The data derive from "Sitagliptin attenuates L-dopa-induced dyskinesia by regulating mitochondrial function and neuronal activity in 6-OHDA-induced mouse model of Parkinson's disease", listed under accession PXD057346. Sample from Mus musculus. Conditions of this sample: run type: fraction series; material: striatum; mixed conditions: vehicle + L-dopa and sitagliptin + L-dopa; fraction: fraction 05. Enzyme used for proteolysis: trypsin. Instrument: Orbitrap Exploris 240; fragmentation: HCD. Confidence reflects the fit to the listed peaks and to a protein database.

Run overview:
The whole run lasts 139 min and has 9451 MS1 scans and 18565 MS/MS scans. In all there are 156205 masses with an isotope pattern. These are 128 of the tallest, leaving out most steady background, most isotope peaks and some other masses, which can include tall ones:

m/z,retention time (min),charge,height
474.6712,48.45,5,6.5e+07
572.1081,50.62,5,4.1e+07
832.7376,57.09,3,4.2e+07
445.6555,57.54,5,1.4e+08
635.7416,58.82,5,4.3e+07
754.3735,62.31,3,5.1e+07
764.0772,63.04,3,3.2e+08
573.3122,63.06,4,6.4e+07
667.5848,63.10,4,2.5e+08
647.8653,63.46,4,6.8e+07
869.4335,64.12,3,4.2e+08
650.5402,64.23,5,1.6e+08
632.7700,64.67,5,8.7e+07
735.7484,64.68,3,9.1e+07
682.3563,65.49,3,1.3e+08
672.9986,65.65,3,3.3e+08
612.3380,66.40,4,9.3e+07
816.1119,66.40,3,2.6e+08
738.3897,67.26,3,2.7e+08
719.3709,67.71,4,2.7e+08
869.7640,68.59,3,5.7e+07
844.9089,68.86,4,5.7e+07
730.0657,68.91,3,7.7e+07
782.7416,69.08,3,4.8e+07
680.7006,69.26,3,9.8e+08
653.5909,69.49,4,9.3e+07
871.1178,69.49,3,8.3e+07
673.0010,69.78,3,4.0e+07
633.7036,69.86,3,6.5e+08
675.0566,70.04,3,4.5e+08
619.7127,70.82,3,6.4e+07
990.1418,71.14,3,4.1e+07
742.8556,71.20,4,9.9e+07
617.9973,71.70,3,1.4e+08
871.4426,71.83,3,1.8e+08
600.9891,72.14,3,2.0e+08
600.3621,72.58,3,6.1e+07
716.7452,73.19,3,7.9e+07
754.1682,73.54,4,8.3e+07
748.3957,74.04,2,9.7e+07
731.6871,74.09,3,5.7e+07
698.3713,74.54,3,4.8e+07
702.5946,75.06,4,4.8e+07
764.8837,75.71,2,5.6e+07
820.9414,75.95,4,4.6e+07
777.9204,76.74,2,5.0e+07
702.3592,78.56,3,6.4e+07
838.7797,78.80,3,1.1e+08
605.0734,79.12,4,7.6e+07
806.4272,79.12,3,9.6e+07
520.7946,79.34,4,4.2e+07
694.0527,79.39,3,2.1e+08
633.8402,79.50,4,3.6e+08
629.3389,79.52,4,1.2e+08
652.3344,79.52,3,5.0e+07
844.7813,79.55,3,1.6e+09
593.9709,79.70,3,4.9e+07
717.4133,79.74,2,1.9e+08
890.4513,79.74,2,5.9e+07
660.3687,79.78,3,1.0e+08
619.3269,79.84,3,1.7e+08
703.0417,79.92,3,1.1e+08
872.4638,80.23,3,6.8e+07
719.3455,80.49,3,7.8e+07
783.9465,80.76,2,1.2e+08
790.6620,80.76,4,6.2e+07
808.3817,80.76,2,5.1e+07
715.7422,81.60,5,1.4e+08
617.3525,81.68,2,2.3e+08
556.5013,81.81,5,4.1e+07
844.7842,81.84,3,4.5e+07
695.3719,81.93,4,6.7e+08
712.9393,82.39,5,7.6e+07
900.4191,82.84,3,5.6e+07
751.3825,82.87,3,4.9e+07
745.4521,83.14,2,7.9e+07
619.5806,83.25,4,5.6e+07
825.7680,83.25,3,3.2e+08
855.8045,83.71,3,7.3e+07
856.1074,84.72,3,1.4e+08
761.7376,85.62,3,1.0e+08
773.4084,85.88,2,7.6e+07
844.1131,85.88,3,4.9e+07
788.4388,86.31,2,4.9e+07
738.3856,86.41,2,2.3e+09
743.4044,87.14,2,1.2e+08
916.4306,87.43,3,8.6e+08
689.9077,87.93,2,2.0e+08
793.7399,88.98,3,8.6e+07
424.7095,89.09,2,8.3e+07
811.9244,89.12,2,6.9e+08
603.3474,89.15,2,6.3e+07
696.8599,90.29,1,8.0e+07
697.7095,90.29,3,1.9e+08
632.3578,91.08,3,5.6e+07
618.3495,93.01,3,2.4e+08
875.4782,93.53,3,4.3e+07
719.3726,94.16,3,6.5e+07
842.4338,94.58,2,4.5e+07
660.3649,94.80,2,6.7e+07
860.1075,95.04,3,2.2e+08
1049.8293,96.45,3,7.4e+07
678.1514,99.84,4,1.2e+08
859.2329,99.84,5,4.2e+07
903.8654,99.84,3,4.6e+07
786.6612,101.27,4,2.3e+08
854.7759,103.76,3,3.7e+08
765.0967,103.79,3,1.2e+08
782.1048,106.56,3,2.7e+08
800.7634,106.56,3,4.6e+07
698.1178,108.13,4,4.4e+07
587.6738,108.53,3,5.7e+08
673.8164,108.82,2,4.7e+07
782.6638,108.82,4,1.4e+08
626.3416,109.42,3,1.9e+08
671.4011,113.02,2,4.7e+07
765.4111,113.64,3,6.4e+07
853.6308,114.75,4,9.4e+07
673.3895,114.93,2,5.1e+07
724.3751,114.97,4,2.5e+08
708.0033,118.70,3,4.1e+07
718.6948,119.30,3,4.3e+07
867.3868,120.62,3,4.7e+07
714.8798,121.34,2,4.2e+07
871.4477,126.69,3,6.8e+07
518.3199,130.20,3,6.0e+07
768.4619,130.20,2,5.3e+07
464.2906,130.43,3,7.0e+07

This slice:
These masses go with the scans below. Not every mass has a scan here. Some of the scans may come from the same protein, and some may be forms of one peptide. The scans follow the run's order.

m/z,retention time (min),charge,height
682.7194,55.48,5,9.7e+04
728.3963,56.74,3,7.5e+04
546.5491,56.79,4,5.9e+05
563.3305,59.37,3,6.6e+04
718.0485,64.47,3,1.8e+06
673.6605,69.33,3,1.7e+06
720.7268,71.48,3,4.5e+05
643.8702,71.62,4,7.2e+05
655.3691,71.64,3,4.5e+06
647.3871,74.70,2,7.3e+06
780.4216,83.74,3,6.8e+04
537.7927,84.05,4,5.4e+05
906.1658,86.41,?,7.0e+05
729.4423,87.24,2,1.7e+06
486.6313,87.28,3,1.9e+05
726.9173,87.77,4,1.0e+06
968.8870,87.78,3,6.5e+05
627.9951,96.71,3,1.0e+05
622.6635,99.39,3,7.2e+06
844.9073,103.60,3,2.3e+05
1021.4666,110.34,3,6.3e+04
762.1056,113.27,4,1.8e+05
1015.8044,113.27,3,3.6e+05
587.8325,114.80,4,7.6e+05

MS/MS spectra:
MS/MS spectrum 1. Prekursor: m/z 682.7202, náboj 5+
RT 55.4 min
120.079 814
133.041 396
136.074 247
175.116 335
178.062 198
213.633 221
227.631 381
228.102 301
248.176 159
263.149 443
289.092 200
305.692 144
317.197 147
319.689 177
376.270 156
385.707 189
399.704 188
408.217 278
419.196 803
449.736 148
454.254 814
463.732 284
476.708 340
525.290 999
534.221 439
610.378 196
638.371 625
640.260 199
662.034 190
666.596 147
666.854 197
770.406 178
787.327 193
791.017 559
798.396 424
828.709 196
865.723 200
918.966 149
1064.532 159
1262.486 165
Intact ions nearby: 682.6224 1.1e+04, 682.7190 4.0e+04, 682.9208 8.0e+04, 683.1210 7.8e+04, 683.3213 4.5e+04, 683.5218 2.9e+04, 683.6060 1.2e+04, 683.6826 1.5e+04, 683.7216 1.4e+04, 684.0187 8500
Peak assignments: 175.116 [y(1)] | 419.196 [y(7)(2+)] | 476.708 [y(8)(2+)] | 534.221 [y(9)(2+)] | 640.260 [y(11)(2+)] | 787.327 [y(13)(2+)] | 791.017 [y(21)(3+)] | 828.709 [y(22)(3+)] | 317.197 [b(1)] | 454.254 [b(2)] | 227.631 [b(2)(2+)] | 525.290 [b(3)] | 263.149 [b(3)(2+)] | 638.371 [b(4)] | 319.689 [b(4)(2+)] | 798.396 [b(5)] | 399.704 [b(5)(2+)] | 463.732 [b(6)(2+)] | 918.966 [b(15)(2+)] | 1262.486 [y(11)-17] | 610.378 [a(4)] | 770.406 [a(5)] | 289.092 [C(cam)Q internal] | 120.079 [imm(F)] | 133.041 [imm(C(cam))]
Likeliest peptide: (tmt)-SHALC(cam)QISAGSRPLEFFPDDDC(cam)TSSARR
Conf.: probable
Other candidates: n/a

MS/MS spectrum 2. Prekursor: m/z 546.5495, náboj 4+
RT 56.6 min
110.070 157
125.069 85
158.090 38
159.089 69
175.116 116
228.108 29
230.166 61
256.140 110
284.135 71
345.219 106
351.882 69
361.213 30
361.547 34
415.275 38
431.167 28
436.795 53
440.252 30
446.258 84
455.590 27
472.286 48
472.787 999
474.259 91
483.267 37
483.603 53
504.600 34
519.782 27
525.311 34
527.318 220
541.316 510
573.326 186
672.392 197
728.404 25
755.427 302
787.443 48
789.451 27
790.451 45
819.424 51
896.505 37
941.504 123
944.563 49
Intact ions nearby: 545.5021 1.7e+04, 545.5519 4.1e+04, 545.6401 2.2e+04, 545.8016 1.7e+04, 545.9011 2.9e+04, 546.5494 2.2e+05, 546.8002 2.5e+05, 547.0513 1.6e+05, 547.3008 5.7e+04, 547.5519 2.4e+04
Peak assignments: 175.116 [y(1)] | 345.219 [y(3)] | 474.259 [y(4)] | 573.326 [y(5)] | 672.392 [y(6)] | 819.424 [y(7)] | 415.275 [b(3)(2+)] | 944.563 [b(4)] | 472.787 [b(4)(2+)] | 541.316 [b(5)(2+)] | 361.213 [b(5)(3+)] | 455.590 [b(7)(3+)] | 504.600 [b(8)(3+)] | 158.090 [y(1)-17] | 755.427 [y(7)-64] | 941.504 [y(8)-64] | 256.140 [PW-28 internal] | 284.135 [PW internal] | 431.167 [PWM(ox) internal] | 110.070 [imm(H)] | 159.089 [imm(W)] | 230.166 [tag ion] | 361.547 [b(5)(3+) M+1]
Likeliest peptide: (tmt)-LK(tmt)EDHPWM(ox)VVEGIR
Conf.: confident
Other candidates: n/a

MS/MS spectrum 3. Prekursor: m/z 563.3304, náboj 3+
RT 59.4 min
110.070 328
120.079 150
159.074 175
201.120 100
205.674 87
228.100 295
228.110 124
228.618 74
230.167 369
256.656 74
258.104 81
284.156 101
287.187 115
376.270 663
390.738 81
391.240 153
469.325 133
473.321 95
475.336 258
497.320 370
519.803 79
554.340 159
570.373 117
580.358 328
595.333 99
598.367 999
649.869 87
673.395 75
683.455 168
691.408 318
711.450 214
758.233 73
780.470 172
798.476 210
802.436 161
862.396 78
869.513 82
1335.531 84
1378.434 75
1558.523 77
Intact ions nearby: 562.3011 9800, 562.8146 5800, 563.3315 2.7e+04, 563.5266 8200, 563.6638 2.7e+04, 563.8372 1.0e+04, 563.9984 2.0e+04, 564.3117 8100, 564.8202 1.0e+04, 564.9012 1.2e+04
Peak assignments: 376.270 [y(1)] | 475.336 [y(2)] | 691.408 [y(4)] | 287.187 [b(1)] | 497.320 [b(3)] | 598.367 [b(4)] | 711.450 [b(5)] | 798.476 [b(6)] | 869.513 [b(7)] | 673.395 [y(4)-18] | 802.436 [y(5)-17] | 580.358 [b(4)-18] | 780.470 [b(6)-18] | 469.325 [a(3)] | 570.373 [a(4)] | 683.455 [a(5)] | 159.074 [SA internal] | 201.120 [IS internal] | 258.104 [QE internal] | 230.167 [tag ion]
Likeliest peptide: (tmt)-GPLTISAQESVK(tmt)
Conf.: confident
Other candidates: n/a

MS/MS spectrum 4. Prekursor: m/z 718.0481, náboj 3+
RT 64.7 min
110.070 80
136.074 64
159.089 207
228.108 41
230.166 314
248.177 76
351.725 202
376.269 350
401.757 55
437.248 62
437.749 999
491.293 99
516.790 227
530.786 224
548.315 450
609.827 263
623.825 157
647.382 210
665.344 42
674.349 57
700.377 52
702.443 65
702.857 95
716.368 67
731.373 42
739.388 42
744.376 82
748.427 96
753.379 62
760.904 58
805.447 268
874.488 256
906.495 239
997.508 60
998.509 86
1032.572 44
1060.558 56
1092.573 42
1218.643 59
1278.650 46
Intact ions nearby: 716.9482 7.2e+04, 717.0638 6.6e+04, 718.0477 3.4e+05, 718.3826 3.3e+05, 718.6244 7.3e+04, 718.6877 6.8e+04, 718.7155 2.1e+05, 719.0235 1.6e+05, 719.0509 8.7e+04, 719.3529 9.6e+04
Peak assignments: 376.269 [y(1)] | 491.293 [y(2)] | 548.315 [y(3)] | 647.382 [y(4)] | 748.427 [y(5)] | 805.447 [y(6)] | 906.495 [y(7)] | 1092.573 [y(8)] | 1278.650 [y(9)] | 702.443 [b(2)] | 351.725 [b(2)(2+)] | 874.488 [b(4)] | 437.749 [b(4)(2+)] | 1060.558 [b(5)] | 530.786 [b(5)(2+)] | 623.825 [b(6)(2+)] | 674.349 [b(7)(2+)] | 702.857 [b(8)(2+)] | 753.379 [b(9)(2+)] | 665.344 [b(7)-18(2+)] | 744.376 [b(9)-18(2+)] | 1032.572 [a(5)] | 159.089 [imm(W)] | 230.166 [tag ion]
Likeliest peptide: (tmt)-K(tmt)DGDWWTGTVGDK(tmt)
Conf.: confident
Other candidates: n/a

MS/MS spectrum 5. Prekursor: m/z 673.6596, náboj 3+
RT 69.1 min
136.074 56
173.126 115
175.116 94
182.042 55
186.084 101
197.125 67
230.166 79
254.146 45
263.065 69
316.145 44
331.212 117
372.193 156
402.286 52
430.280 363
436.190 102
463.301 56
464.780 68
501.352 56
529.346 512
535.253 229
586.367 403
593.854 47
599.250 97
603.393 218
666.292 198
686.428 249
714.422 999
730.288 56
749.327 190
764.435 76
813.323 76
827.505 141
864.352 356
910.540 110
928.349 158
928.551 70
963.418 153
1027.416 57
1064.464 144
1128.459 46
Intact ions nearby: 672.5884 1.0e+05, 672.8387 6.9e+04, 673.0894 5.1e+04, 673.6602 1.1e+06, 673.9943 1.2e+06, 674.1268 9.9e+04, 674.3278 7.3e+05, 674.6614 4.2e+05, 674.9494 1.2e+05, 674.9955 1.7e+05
Peak assignments: 175.116 [y(1)] | 436.190 [y(4)] | 599.250 [y(5)] | 730.288 [y(6)] | 331.212 [b(1)] | 430.280 [b(2)] | 529.346 [b(3)] | 586.367 [b(4)] | 714.422 [b(5)] | 827.505 [b(6)] | 928.551 [b(7)] | 372.193 [y(4)-64] | 535.253 [y(5)-64] | 666.292 [y(6)-64] | 813.323 [y(7)-64] | 928.349 [y(8)-64] | 1027.416 [y(9)-64] | 1128.459 [y(10)-64] | 910.540 [b(7)-18] | 402.286 [a(2)] | 501.352 [a(3)] | 686.428 [a(5)] | 186.084 [GQ internal] | 263.065 [DM(ox) internal] | 316.145 [TVD internal] | 136.074 [imm(Y)] | 230.166 [tag ion]
Likeliest peptide: (tmt)-TVVGQITVDM(ox)MYGGM(ox)R
Conf.: probable
Other candidates: n/a

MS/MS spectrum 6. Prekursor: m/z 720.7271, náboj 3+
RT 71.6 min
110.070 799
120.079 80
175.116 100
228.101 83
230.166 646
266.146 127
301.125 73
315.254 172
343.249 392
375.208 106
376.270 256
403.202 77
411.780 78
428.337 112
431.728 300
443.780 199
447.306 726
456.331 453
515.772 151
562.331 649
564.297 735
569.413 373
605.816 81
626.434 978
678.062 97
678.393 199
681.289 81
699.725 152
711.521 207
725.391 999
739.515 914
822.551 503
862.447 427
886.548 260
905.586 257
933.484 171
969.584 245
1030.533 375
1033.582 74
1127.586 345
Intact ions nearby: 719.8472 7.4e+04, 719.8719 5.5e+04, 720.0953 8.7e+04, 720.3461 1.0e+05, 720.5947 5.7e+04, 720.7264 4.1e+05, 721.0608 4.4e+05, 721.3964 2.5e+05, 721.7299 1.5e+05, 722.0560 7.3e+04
Peak assignments: 376.270 [y(1)] | 447.306 [y(2)] | 562.331 [y(3)] | 725.391 [y(4)] | 862.447 [y(5)] | 431.728 [y(5)(2+)] | 933.484 [y(6)] | 1030.533 [y(7)] | 515.772 [y(7)(2+)] | 1127.586 [y(8)] | 564.297 [y(8)(2+)] | 343.249 [b(1)] | 456.331 [b(2)] | 569.413 [b(3)] | 626.434 [b(4)] | 739.515 [b(5)] | 886.548 [b(6)] | 1033.582 [b(7)] | 822.551 [b(6)-64] | 969.584 [b(7)-64] | 315.254 [a(1)] | 428.337 [a(2)] | 711.521 [a(5)] | 266.146 [PPA internal] | 301.125 [HY internal] | 403.202 [PPAH internal] | 681.289 [PPAHYD internal] | 110.070 [imm(H)] | 230.166 [tag ion]
Likeliest peptide: (tmt)-LILGLM(ox)M(ox)PPAHYDAK(tmt)
Conf.: confident
Other candidates: n/a

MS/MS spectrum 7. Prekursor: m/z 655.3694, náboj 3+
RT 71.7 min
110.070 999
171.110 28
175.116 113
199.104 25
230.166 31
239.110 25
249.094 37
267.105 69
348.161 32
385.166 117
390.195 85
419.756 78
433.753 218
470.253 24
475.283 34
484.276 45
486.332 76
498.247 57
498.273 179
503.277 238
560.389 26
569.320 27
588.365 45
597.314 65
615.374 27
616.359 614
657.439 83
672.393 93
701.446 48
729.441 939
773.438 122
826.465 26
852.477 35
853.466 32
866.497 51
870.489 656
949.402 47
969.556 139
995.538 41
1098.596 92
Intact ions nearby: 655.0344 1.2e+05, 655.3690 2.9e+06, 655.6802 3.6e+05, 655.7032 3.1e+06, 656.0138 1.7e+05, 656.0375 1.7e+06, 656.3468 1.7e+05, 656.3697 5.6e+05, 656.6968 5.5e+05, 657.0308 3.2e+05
Peak assignments: 175.116 [y(1)] | 486.332 [y(4)] | 615.374 [y(5)] | 672.393 [y(6)] | 773.438 [y(7)] | 870.489 [y(8)] | 969.556 [y(9)] | 1098.596 [y(10)] | 390.195 [b(1)] | 503.277 [b(2)] | 616.359 [b(3)] | 729.441 [b(4)] | 866.497 [b(5)] | 433.753 [b(5)(2+)] | 995.538 [b(6)] | 498.273 [b(6)(2+)] | 852.477 [y(8)-18] | 853.466 [y(8)-17] | 475.283 [a(2)] | 588.365 [a(3)] | 701.446 [a(4)] | 171.110 [PT-28 internal] | 199.104 [PT internal] | 239.110 [HE-28 internal] | 249.094 [HE-18 internal] | 267.105 [HE internal] | 385.166 [PTGE internal] | 498.247 [PTGEI internal] | 597.314 [PTGEIV internal] | 110.070 [imm(H)] | 230.166 [tag ion]
Likeliest peptide: (tmt)-C(cam)LLLHEVPTGEIVVR
Conf.: confident
Other candidates: n/a

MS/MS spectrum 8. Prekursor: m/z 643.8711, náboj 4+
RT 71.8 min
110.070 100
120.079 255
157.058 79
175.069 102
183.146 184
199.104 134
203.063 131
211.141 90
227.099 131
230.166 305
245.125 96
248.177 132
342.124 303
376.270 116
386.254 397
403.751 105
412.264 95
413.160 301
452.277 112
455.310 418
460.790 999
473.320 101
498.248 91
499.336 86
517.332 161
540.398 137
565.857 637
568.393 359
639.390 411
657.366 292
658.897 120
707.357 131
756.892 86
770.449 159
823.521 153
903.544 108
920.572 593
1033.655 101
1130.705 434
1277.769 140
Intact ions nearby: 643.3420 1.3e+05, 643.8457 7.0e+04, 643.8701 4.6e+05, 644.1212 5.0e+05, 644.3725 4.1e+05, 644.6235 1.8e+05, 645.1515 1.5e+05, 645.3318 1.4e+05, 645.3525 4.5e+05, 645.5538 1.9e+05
Peak assignments: 376.270 [y(1)] | 473.320 [y(2)] | 823.521 [y(5)] | 412.264 [y(5)(2+)] | 920.572 [y(6)] | 460.790 [y(6)(2+)] | 1033.655 [y(7)] | 517.332 [y(7)(2+)] | 1130.705 [y(8)] | 565.857 [y(8)(2+)] | 1277.769 [y(9)] | 639.390 [y(9)(2+)] | 203.063 [b(2)] | 657.366 [b(4)] | 770.449 [b(5)] | 455.310 [y(2)-18] | 403.751 [y(5)-17(2+)] | 903.544 [y(6)-17] | 452.277 [y(6)-17(2+)] | 175.069 [a(2)] | 183.146 [LP-28 internal] | 199.104 [PE-28 internal] | 211.141 [LP internal] | 227.099 [PE internal] | 245.125 [FP internal] | 342.124 [PED internal] | 413.160 [PEDA internal] | 568.393 [PK(tmt)L internal] | 120.079 [imm(F)] | 230.166 [tag ion]
Likeliest peptide: SDPK(tmt)LPEDAIFPLPPPRPK(tmt)
Conf.: confident
Other candidates: n/a

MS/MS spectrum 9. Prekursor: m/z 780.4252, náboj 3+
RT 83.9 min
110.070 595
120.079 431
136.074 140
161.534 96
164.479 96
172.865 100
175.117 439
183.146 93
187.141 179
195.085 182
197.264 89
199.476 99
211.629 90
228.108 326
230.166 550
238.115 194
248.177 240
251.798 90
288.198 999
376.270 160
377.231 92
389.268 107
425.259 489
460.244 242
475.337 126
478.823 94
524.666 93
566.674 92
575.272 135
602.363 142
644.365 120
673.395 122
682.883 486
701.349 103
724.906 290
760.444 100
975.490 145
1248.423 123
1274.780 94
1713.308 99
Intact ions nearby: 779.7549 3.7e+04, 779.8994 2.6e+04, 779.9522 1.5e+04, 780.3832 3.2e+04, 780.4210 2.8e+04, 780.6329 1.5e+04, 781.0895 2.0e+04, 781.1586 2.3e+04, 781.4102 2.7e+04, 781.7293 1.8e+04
Peak assignments: 175.117 [y(1)] | 288.198 [y(2)] | 460.244 [y(4)] | 575.272 [y(5)] | 975.490 [y(9)] | 377.231 [b(1)] | 425.259 [b(3)(2+)] | 682.883 [b(8)(2+)] | 673.395 [K(tmt)DLS internal] | 120.079 [imm(F)] | 230.166 [tag ion]
Likeliest peptide: (tmt)-FK(tmt)DLSSIDTLSVDGDIR
Conf.: probable
Other candidates: n/a

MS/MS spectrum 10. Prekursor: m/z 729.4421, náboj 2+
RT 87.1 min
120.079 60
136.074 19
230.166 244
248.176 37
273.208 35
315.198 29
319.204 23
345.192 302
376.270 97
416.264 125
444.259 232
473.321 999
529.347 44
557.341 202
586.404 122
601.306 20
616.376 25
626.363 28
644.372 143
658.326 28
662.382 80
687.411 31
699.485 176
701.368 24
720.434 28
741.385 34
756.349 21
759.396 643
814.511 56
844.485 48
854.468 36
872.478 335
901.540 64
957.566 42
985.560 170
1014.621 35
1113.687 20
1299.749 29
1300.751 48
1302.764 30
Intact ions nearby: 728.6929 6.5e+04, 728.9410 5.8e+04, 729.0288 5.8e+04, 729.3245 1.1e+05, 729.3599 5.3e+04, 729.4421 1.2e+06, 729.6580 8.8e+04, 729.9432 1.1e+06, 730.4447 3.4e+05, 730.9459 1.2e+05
Peak assignments: 376.270 [y(1)] | 473.321 [y(2)] | 586.404 [y(3)] | 699.485 [y(4)] | 814.511 [y(5)] | 901.540 [y(6)] | 1014.621 [y(7)] | 1113.687 [y(8)] | 345.192 [b(1)] | 444.259 [b(2)] | 557.341 [b(3)] | 644.372 [b(4)] | 759.396 [b(5)] | 872.478 [b(6)] | 985.560 [b(7)] | 626.363 [b(4)-18] | 741.385 [b(5)-18] | 854.468 [b(6)-18] | 416.264 [a(2)] | 529.347 [a(3)] | 616.376 [a(4)] | 844.485 [a(6)] | 957.566 [a(7)] | 720.434 [prec-18(2+)] | 230.166 [tag ion]
Likeliest peptide: (tmt)-DVLSN(deam)LIPK(tmt)
Conf.: confident
Other candidates: n/a

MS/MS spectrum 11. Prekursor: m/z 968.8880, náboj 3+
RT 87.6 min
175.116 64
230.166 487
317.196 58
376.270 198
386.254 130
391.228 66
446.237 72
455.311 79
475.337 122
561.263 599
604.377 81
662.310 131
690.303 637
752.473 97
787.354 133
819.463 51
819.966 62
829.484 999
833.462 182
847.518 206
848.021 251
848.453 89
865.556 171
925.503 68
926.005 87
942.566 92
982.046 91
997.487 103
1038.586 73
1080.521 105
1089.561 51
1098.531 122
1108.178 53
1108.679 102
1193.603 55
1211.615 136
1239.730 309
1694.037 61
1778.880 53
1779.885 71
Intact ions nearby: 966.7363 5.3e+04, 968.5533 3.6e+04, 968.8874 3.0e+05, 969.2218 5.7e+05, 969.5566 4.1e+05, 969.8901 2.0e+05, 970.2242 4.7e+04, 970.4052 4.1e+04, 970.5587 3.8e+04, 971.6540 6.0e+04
Peak assignments: 376.270 [y(1)] | 475.337 [y(2)] | 604.377 [y(3)] | 829.484 [y(5)] | 942.566 [y(6)] | 1239.730 [y(9)] | 1694.037 [y(11)] | 847.518 [y(11)(2+)] | 1108.178 [y(16)(2+)] | 317.196 [b(1)] | 446.237 [b(2)] | 561.263 [b(3)] | 690.303 [b(4)] | 787.354 [b(5)] | 997.487 [b(7)] | 1098.531 [b(8)] | 1211.615 [b(9)] | 833.462 [b(11)(2+)] | 925.503 [b(13)(2+)] | 982.046 [b(14)(2+)] | 1038.586 [b(15)(2+)] | 1080.521 [b(8)-18] | 1193.603 [b(9)-18] | 662.310 [a(4)] | 455.311 [PK(tmt) internal] | 752.473 [PK(tmt)PSL internal] | 865.556 [PK(tmt)PSLI internal] | 230.166 [tag ion] | 848.021 [y(11)(2+) M+1] | 926.005 [b(13)(2+) M+1] | 1108.679 [y(16)(2+) M+1]
Likeliest peptide: (tmt)-SEDEPPLTLPK(tmt)PSLIPQEVK(tmt)
Conf.: confident
Other candidates: n/a

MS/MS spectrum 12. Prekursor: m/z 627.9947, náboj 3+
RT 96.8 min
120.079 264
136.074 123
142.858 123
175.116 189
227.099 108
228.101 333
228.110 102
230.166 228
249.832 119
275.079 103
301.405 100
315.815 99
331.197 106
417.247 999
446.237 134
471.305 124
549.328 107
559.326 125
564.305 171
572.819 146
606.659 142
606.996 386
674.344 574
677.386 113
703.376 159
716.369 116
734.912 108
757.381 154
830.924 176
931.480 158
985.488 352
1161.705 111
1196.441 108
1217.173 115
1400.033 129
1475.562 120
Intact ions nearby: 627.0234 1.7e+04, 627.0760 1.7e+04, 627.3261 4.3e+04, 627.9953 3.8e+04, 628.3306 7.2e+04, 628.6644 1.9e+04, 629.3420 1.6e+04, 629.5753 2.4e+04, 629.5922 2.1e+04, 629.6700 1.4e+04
Peak assignments: 175.116 [y(1)] | 564.305 [y(4)] | 417.247 [y(6)(2+)] | 446.237 [b(2)] | 674.344 [b(4)] | 703.376 [y(5)-17] | 931.480 [y(7)-17] | 757.381 [b(5)-64] | 985.488 [b(7)-64] | 606.659 [prec-64(3+)] | 120.079 [imm(F)] | 230.166 [tag ion]
Likeliest peptide: (tmt)-SELDM(ox)LDIREIFR
Conf.: confident
Other candidates: n/a

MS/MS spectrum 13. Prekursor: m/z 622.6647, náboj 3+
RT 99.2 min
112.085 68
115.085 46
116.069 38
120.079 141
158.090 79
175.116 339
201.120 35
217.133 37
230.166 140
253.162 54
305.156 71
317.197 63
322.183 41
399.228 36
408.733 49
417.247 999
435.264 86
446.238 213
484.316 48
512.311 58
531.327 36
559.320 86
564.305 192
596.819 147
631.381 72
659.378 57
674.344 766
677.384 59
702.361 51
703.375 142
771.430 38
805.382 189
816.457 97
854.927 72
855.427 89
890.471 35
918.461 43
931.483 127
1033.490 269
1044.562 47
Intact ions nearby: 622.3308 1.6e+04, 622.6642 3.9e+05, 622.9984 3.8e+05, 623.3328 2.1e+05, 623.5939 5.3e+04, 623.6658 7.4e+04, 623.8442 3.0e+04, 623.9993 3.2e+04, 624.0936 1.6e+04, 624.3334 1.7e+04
Relative to scan 12, this peptide measures about 15.99 Da lighter. The peaks in common include scan 12's b(2), b(4), y(1), y(4) and y(6)(2+).
Peak assignments: 175.116 [y(1)] | 322.183 [y(2)] | 435.264 [y(3)] | 564.305 [y(4)] | 417.247 [y(6)(2+)] | 596.819 [y(9)(2+)] | 317.197 [b(1)] | 446.238 [b(2)] | 559.320 [b(3)] | 674.344 [b(4)] | 805.382 [b(5)] | 918.461 [b(6)] | 1033.490 [b(7)] | 158.090 [y(1)-17] | 305.156 [y(2)-17] | 703.375 [y(5)-17] | 816.457 [y(6)-17] | 408.733 [y(6)-17(2+)] | 931.483 [y(7)-17] | 1044.562 [y(8)-17] | 702.361 [y(11)-17(2+)] | 531.327 [a(3)] | 890.471 [a(6)] | 399.228 [IRE internal] | 512.311 [IREI internal] | 112.085 [imm(R-17)] | 120.079 [imm(F)] | 230.166 [tag ion]
Likeliest peptide: (tmt)-SELDMLDIREIFR
Conf.: confident
Other candidates: n/a

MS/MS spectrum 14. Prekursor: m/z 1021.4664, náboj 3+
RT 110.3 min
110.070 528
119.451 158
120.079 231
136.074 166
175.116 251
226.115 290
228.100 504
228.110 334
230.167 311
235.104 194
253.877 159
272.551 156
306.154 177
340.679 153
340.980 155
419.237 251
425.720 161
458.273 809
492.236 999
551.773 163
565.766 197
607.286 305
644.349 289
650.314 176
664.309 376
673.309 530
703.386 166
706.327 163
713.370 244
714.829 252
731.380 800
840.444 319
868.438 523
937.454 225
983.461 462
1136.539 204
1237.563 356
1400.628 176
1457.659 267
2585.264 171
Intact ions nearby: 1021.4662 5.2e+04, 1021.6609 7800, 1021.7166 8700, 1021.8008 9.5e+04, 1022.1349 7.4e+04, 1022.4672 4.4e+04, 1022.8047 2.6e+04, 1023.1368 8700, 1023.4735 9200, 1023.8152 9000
Peak assignments: 175.116 [y(1)] | 306.154 [y(2)] | 419.237 [y(3)] | 1237.563 [y(10)] | 1400.628 [y(11)] | 1457.659 [y(12)] | 458.273 [b(2)] | 644.349 [b(3)] | 731.380 [b(4)] | 868.438 [b(5)] | 983.461 [b(6)] | 492.236 [b(6)(2+)] | 565.766 [b(7)(2+)] | 673.309 [b(9)(2+)] | 713.370 [b(4)-18] | 425.720 [b(5)-18(2+)] | 607.286 [b(8)-18(2+)] | 664.309 [b(9)-18(2+)] | 703.386 [a(4)] | 840.444 [a(5)] | 226.115 [PQ internal] | 110.070 [imm(H)] | 120.079 [imm(F)] | 136.074 [imm(Y)] | 230.167 [tag ion]
Likeliest peptide: (tmt)-LDWSHN(deam)FTNM(ox)LGYTDPQFTELMR
Conf.: confident
Other candidates: n/a

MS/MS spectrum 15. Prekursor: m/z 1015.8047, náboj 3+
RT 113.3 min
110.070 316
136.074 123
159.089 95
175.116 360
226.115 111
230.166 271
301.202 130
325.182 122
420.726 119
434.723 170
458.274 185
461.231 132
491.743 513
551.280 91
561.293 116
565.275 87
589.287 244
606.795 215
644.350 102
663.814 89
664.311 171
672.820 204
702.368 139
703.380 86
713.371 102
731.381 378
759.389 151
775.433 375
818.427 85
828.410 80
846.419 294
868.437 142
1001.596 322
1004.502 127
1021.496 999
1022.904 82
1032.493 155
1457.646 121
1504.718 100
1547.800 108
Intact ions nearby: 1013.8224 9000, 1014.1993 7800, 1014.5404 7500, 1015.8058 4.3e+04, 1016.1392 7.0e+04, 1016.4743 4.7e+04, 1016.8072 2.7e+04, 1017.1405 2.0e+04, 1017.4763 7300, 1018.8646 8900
Against scan 14, this peptide measures about 16.99 Da lighter. The peaks in common include scan 14's b(2), b(3), b(4), b(5), y(1) and y(12).
Peak assignments: 175.116 [y(1)] | 1021.496 [y(8)] | 1457.646 [y(12)] | 458.274 [b(2)] | 644.350 [b(3)] | 731.381 [b(4)] | 868.437 [b(5)] | 434.723 [b(5)(2+)] | 491.743 [b(6)(2+)] | 565.275 [b(7)(2+)] | 672.820 [b(9)(2+)] | 713.371 [b(4)-18] | 606.795 [b(8)-18(2+)] | 663.814 [b(9)-18(2+)] | 664.311 [b(9)-17(2+)] | 226.115 [PQ internal] | 110.070 [imm(H)] | 136.074 [imm(Y)] | 159.089 [imm(W)] | 230.166 [tag ion]
Likeliest peptide: (tmt)-LDWSHNFTNMLGYTDPQFTELMR
Conf.: probable
Other candidates: n/a

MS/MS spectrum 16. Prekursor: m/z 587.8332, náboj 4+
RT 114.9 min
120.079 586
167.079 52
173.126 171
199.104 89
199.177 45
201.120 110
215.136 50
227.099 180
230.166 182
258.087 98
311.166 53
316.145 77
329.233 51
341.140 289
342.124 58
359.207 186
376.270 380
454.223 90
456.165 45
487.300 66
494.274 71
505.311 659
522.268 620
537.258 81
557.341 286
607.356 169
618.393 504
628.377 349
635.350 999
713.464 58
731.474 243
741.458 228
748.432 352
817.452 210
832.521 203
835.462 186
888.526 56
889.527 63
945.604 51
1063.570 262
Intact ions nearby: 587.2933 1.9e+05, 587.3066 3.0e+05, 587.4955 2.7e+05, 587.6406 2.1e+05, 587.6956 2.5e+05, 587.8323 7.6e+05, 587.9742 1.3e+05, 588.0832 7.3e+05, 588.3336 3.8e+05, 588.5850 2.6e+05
Peak assignments: 376.270 [y(1)] | 505.311 [y(2)] | 618.393 [y(3)] | 731.474 [y(4)] | 832.521 [y(5)] | 945.604 [y(6)] | 359.207 [b(1)] | 522.268 [b(2)] | 635.350 [b(3)] | 748.432 [b(4)] | 835.462 [b(5)] | 1063.570 [b(7)] | 487.300 [y(2)-18] | 713.464 [y(4)-18] | 817.452 [b(5)-18] | 494.274 [a(2)] | 607.356 [a(3)] | 173.126 [IS-28 internal] | 199.104 [PE-28 internal] | 201.120 [IS internal] | 215.136 [LT internal] | 227.099 [PE internal] | 316.145 [SLD internal] | 341.140 [PEN internal] | 342.124 [DPE internal] | 454.223 [PENL internal] | 456.165 [DPEN internal] | 230.166 [tag ion]
Likeliest peptide: (tmt)-EYLISLDPENLTLLEK(tmt)
Conf.: confident
Other candidates: n/a

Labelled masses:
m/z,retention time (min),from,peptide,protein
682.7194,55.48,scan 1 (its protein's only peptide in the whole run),(tmt)-SHALC(cam)QISAGSRPLEFFPDDDC(cam)TSSARR,Mapk8ip3 (rests on one peptide)
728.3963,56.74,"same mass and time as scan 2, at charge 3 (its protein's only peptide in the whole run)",(tmt)-LK(tmt)EDHPWM(ox)VVEGIR,Fsd1 (rests on one peptide)
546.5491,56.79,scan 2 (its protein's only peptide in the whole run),(tmt)-LK(tmt)EDHPWM(ox)VVEGIR,Fsd1 (rests on one peptide)
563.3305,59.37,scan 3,(tmt)-GPLTISAQESVK(tmt),Itsn1
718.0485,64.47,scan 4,(tmt)-K(tmt)DGDWWTGTVGDK(tmt),Itsn1
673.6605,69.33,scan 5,(tmt)-TVVGQITVDM(ox)MYGGM(ox)R,Cs
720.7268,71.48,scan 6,(tmt)-LILGLM(ox)M(ox)PPAHYDAK(tmt),Anxa6
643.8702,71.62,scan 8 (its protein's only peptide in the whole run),SDPK(tmt)LPEDAIFPLPPPRPK(tmt),Gga1 (rests on one peptide)
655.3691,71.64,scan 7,(tmt)-C(cam)LLLHEVPTGEIVVR,Itsn1
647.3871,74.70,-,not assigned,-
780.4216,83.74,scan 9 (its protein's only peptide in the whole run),(tmt)-FK(tmt)DLSSIDTLSVDGDIR,Lgals8 (rests on one peptide)
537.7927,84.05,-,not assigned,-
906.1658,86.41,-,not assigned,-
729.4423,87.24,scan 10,(tmt)-DVLSN(deam)LIPK(tmt),Cs
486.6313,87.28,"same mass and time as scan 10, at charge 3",(tmt)-DVLSN(deam)LIPK(tmt),Cs
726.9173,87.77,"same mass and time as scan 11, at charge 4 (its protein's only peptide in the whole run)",(tmt)-SEDEPPLTLPK(tmt)PSLIPQEVK(tmt),Atxn1 (rests on one peptide)
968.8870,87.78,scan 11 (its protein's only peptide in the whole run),(tmt)-SEDEPPLTLPK(tmt)PSLIPQEVK(tmt),Atxn1 (rests on one peptide)
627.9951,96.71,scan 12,(tmt)-SELDM(ox)LDIREIFR,Anxa6
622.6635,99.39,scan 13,(tmt)-SELDMLDIREIFR,Anxa6
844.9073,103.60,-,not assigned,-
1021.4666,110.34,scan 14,(tmt)-LDWSHN(deam)FTNM(ox)LGYTDPQFTELMR,Cs
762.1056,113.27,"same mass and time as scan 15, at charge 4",(tmt)-LDWSHNFTNMLGYTDPQFTELMR,Cs
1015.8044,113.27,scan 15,(tmt)-LDWSHNFTNMLGYTDPQFTELMR,Cs
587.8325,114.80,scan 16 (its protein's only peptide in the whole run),(tmt)-EYLISLDPENLTLLEK(tmt),Crot (rests on one peptide)

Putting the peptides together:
- Scans 3, 4 and 7: 3 peptides of Intersectin-1 (Itsn1, Q9Z0R4). These scans cover residues 728-739, 1027-1039 and 1691-1705 of its 1714 residues.
- Scans 5, 10, 14 and 15: 3 peptides of Citrate synthase, mitochondrial (Cs, Q9CZU6). These scans cover residues 35-43, 58-73 and 234-256 of its 464 residues.
- Scans 6, 12 and 13: 2 peptides of Annexin A6 (Anxa6, P14824). These scans cover residues 282-294 and 428-442 of its 673 residues.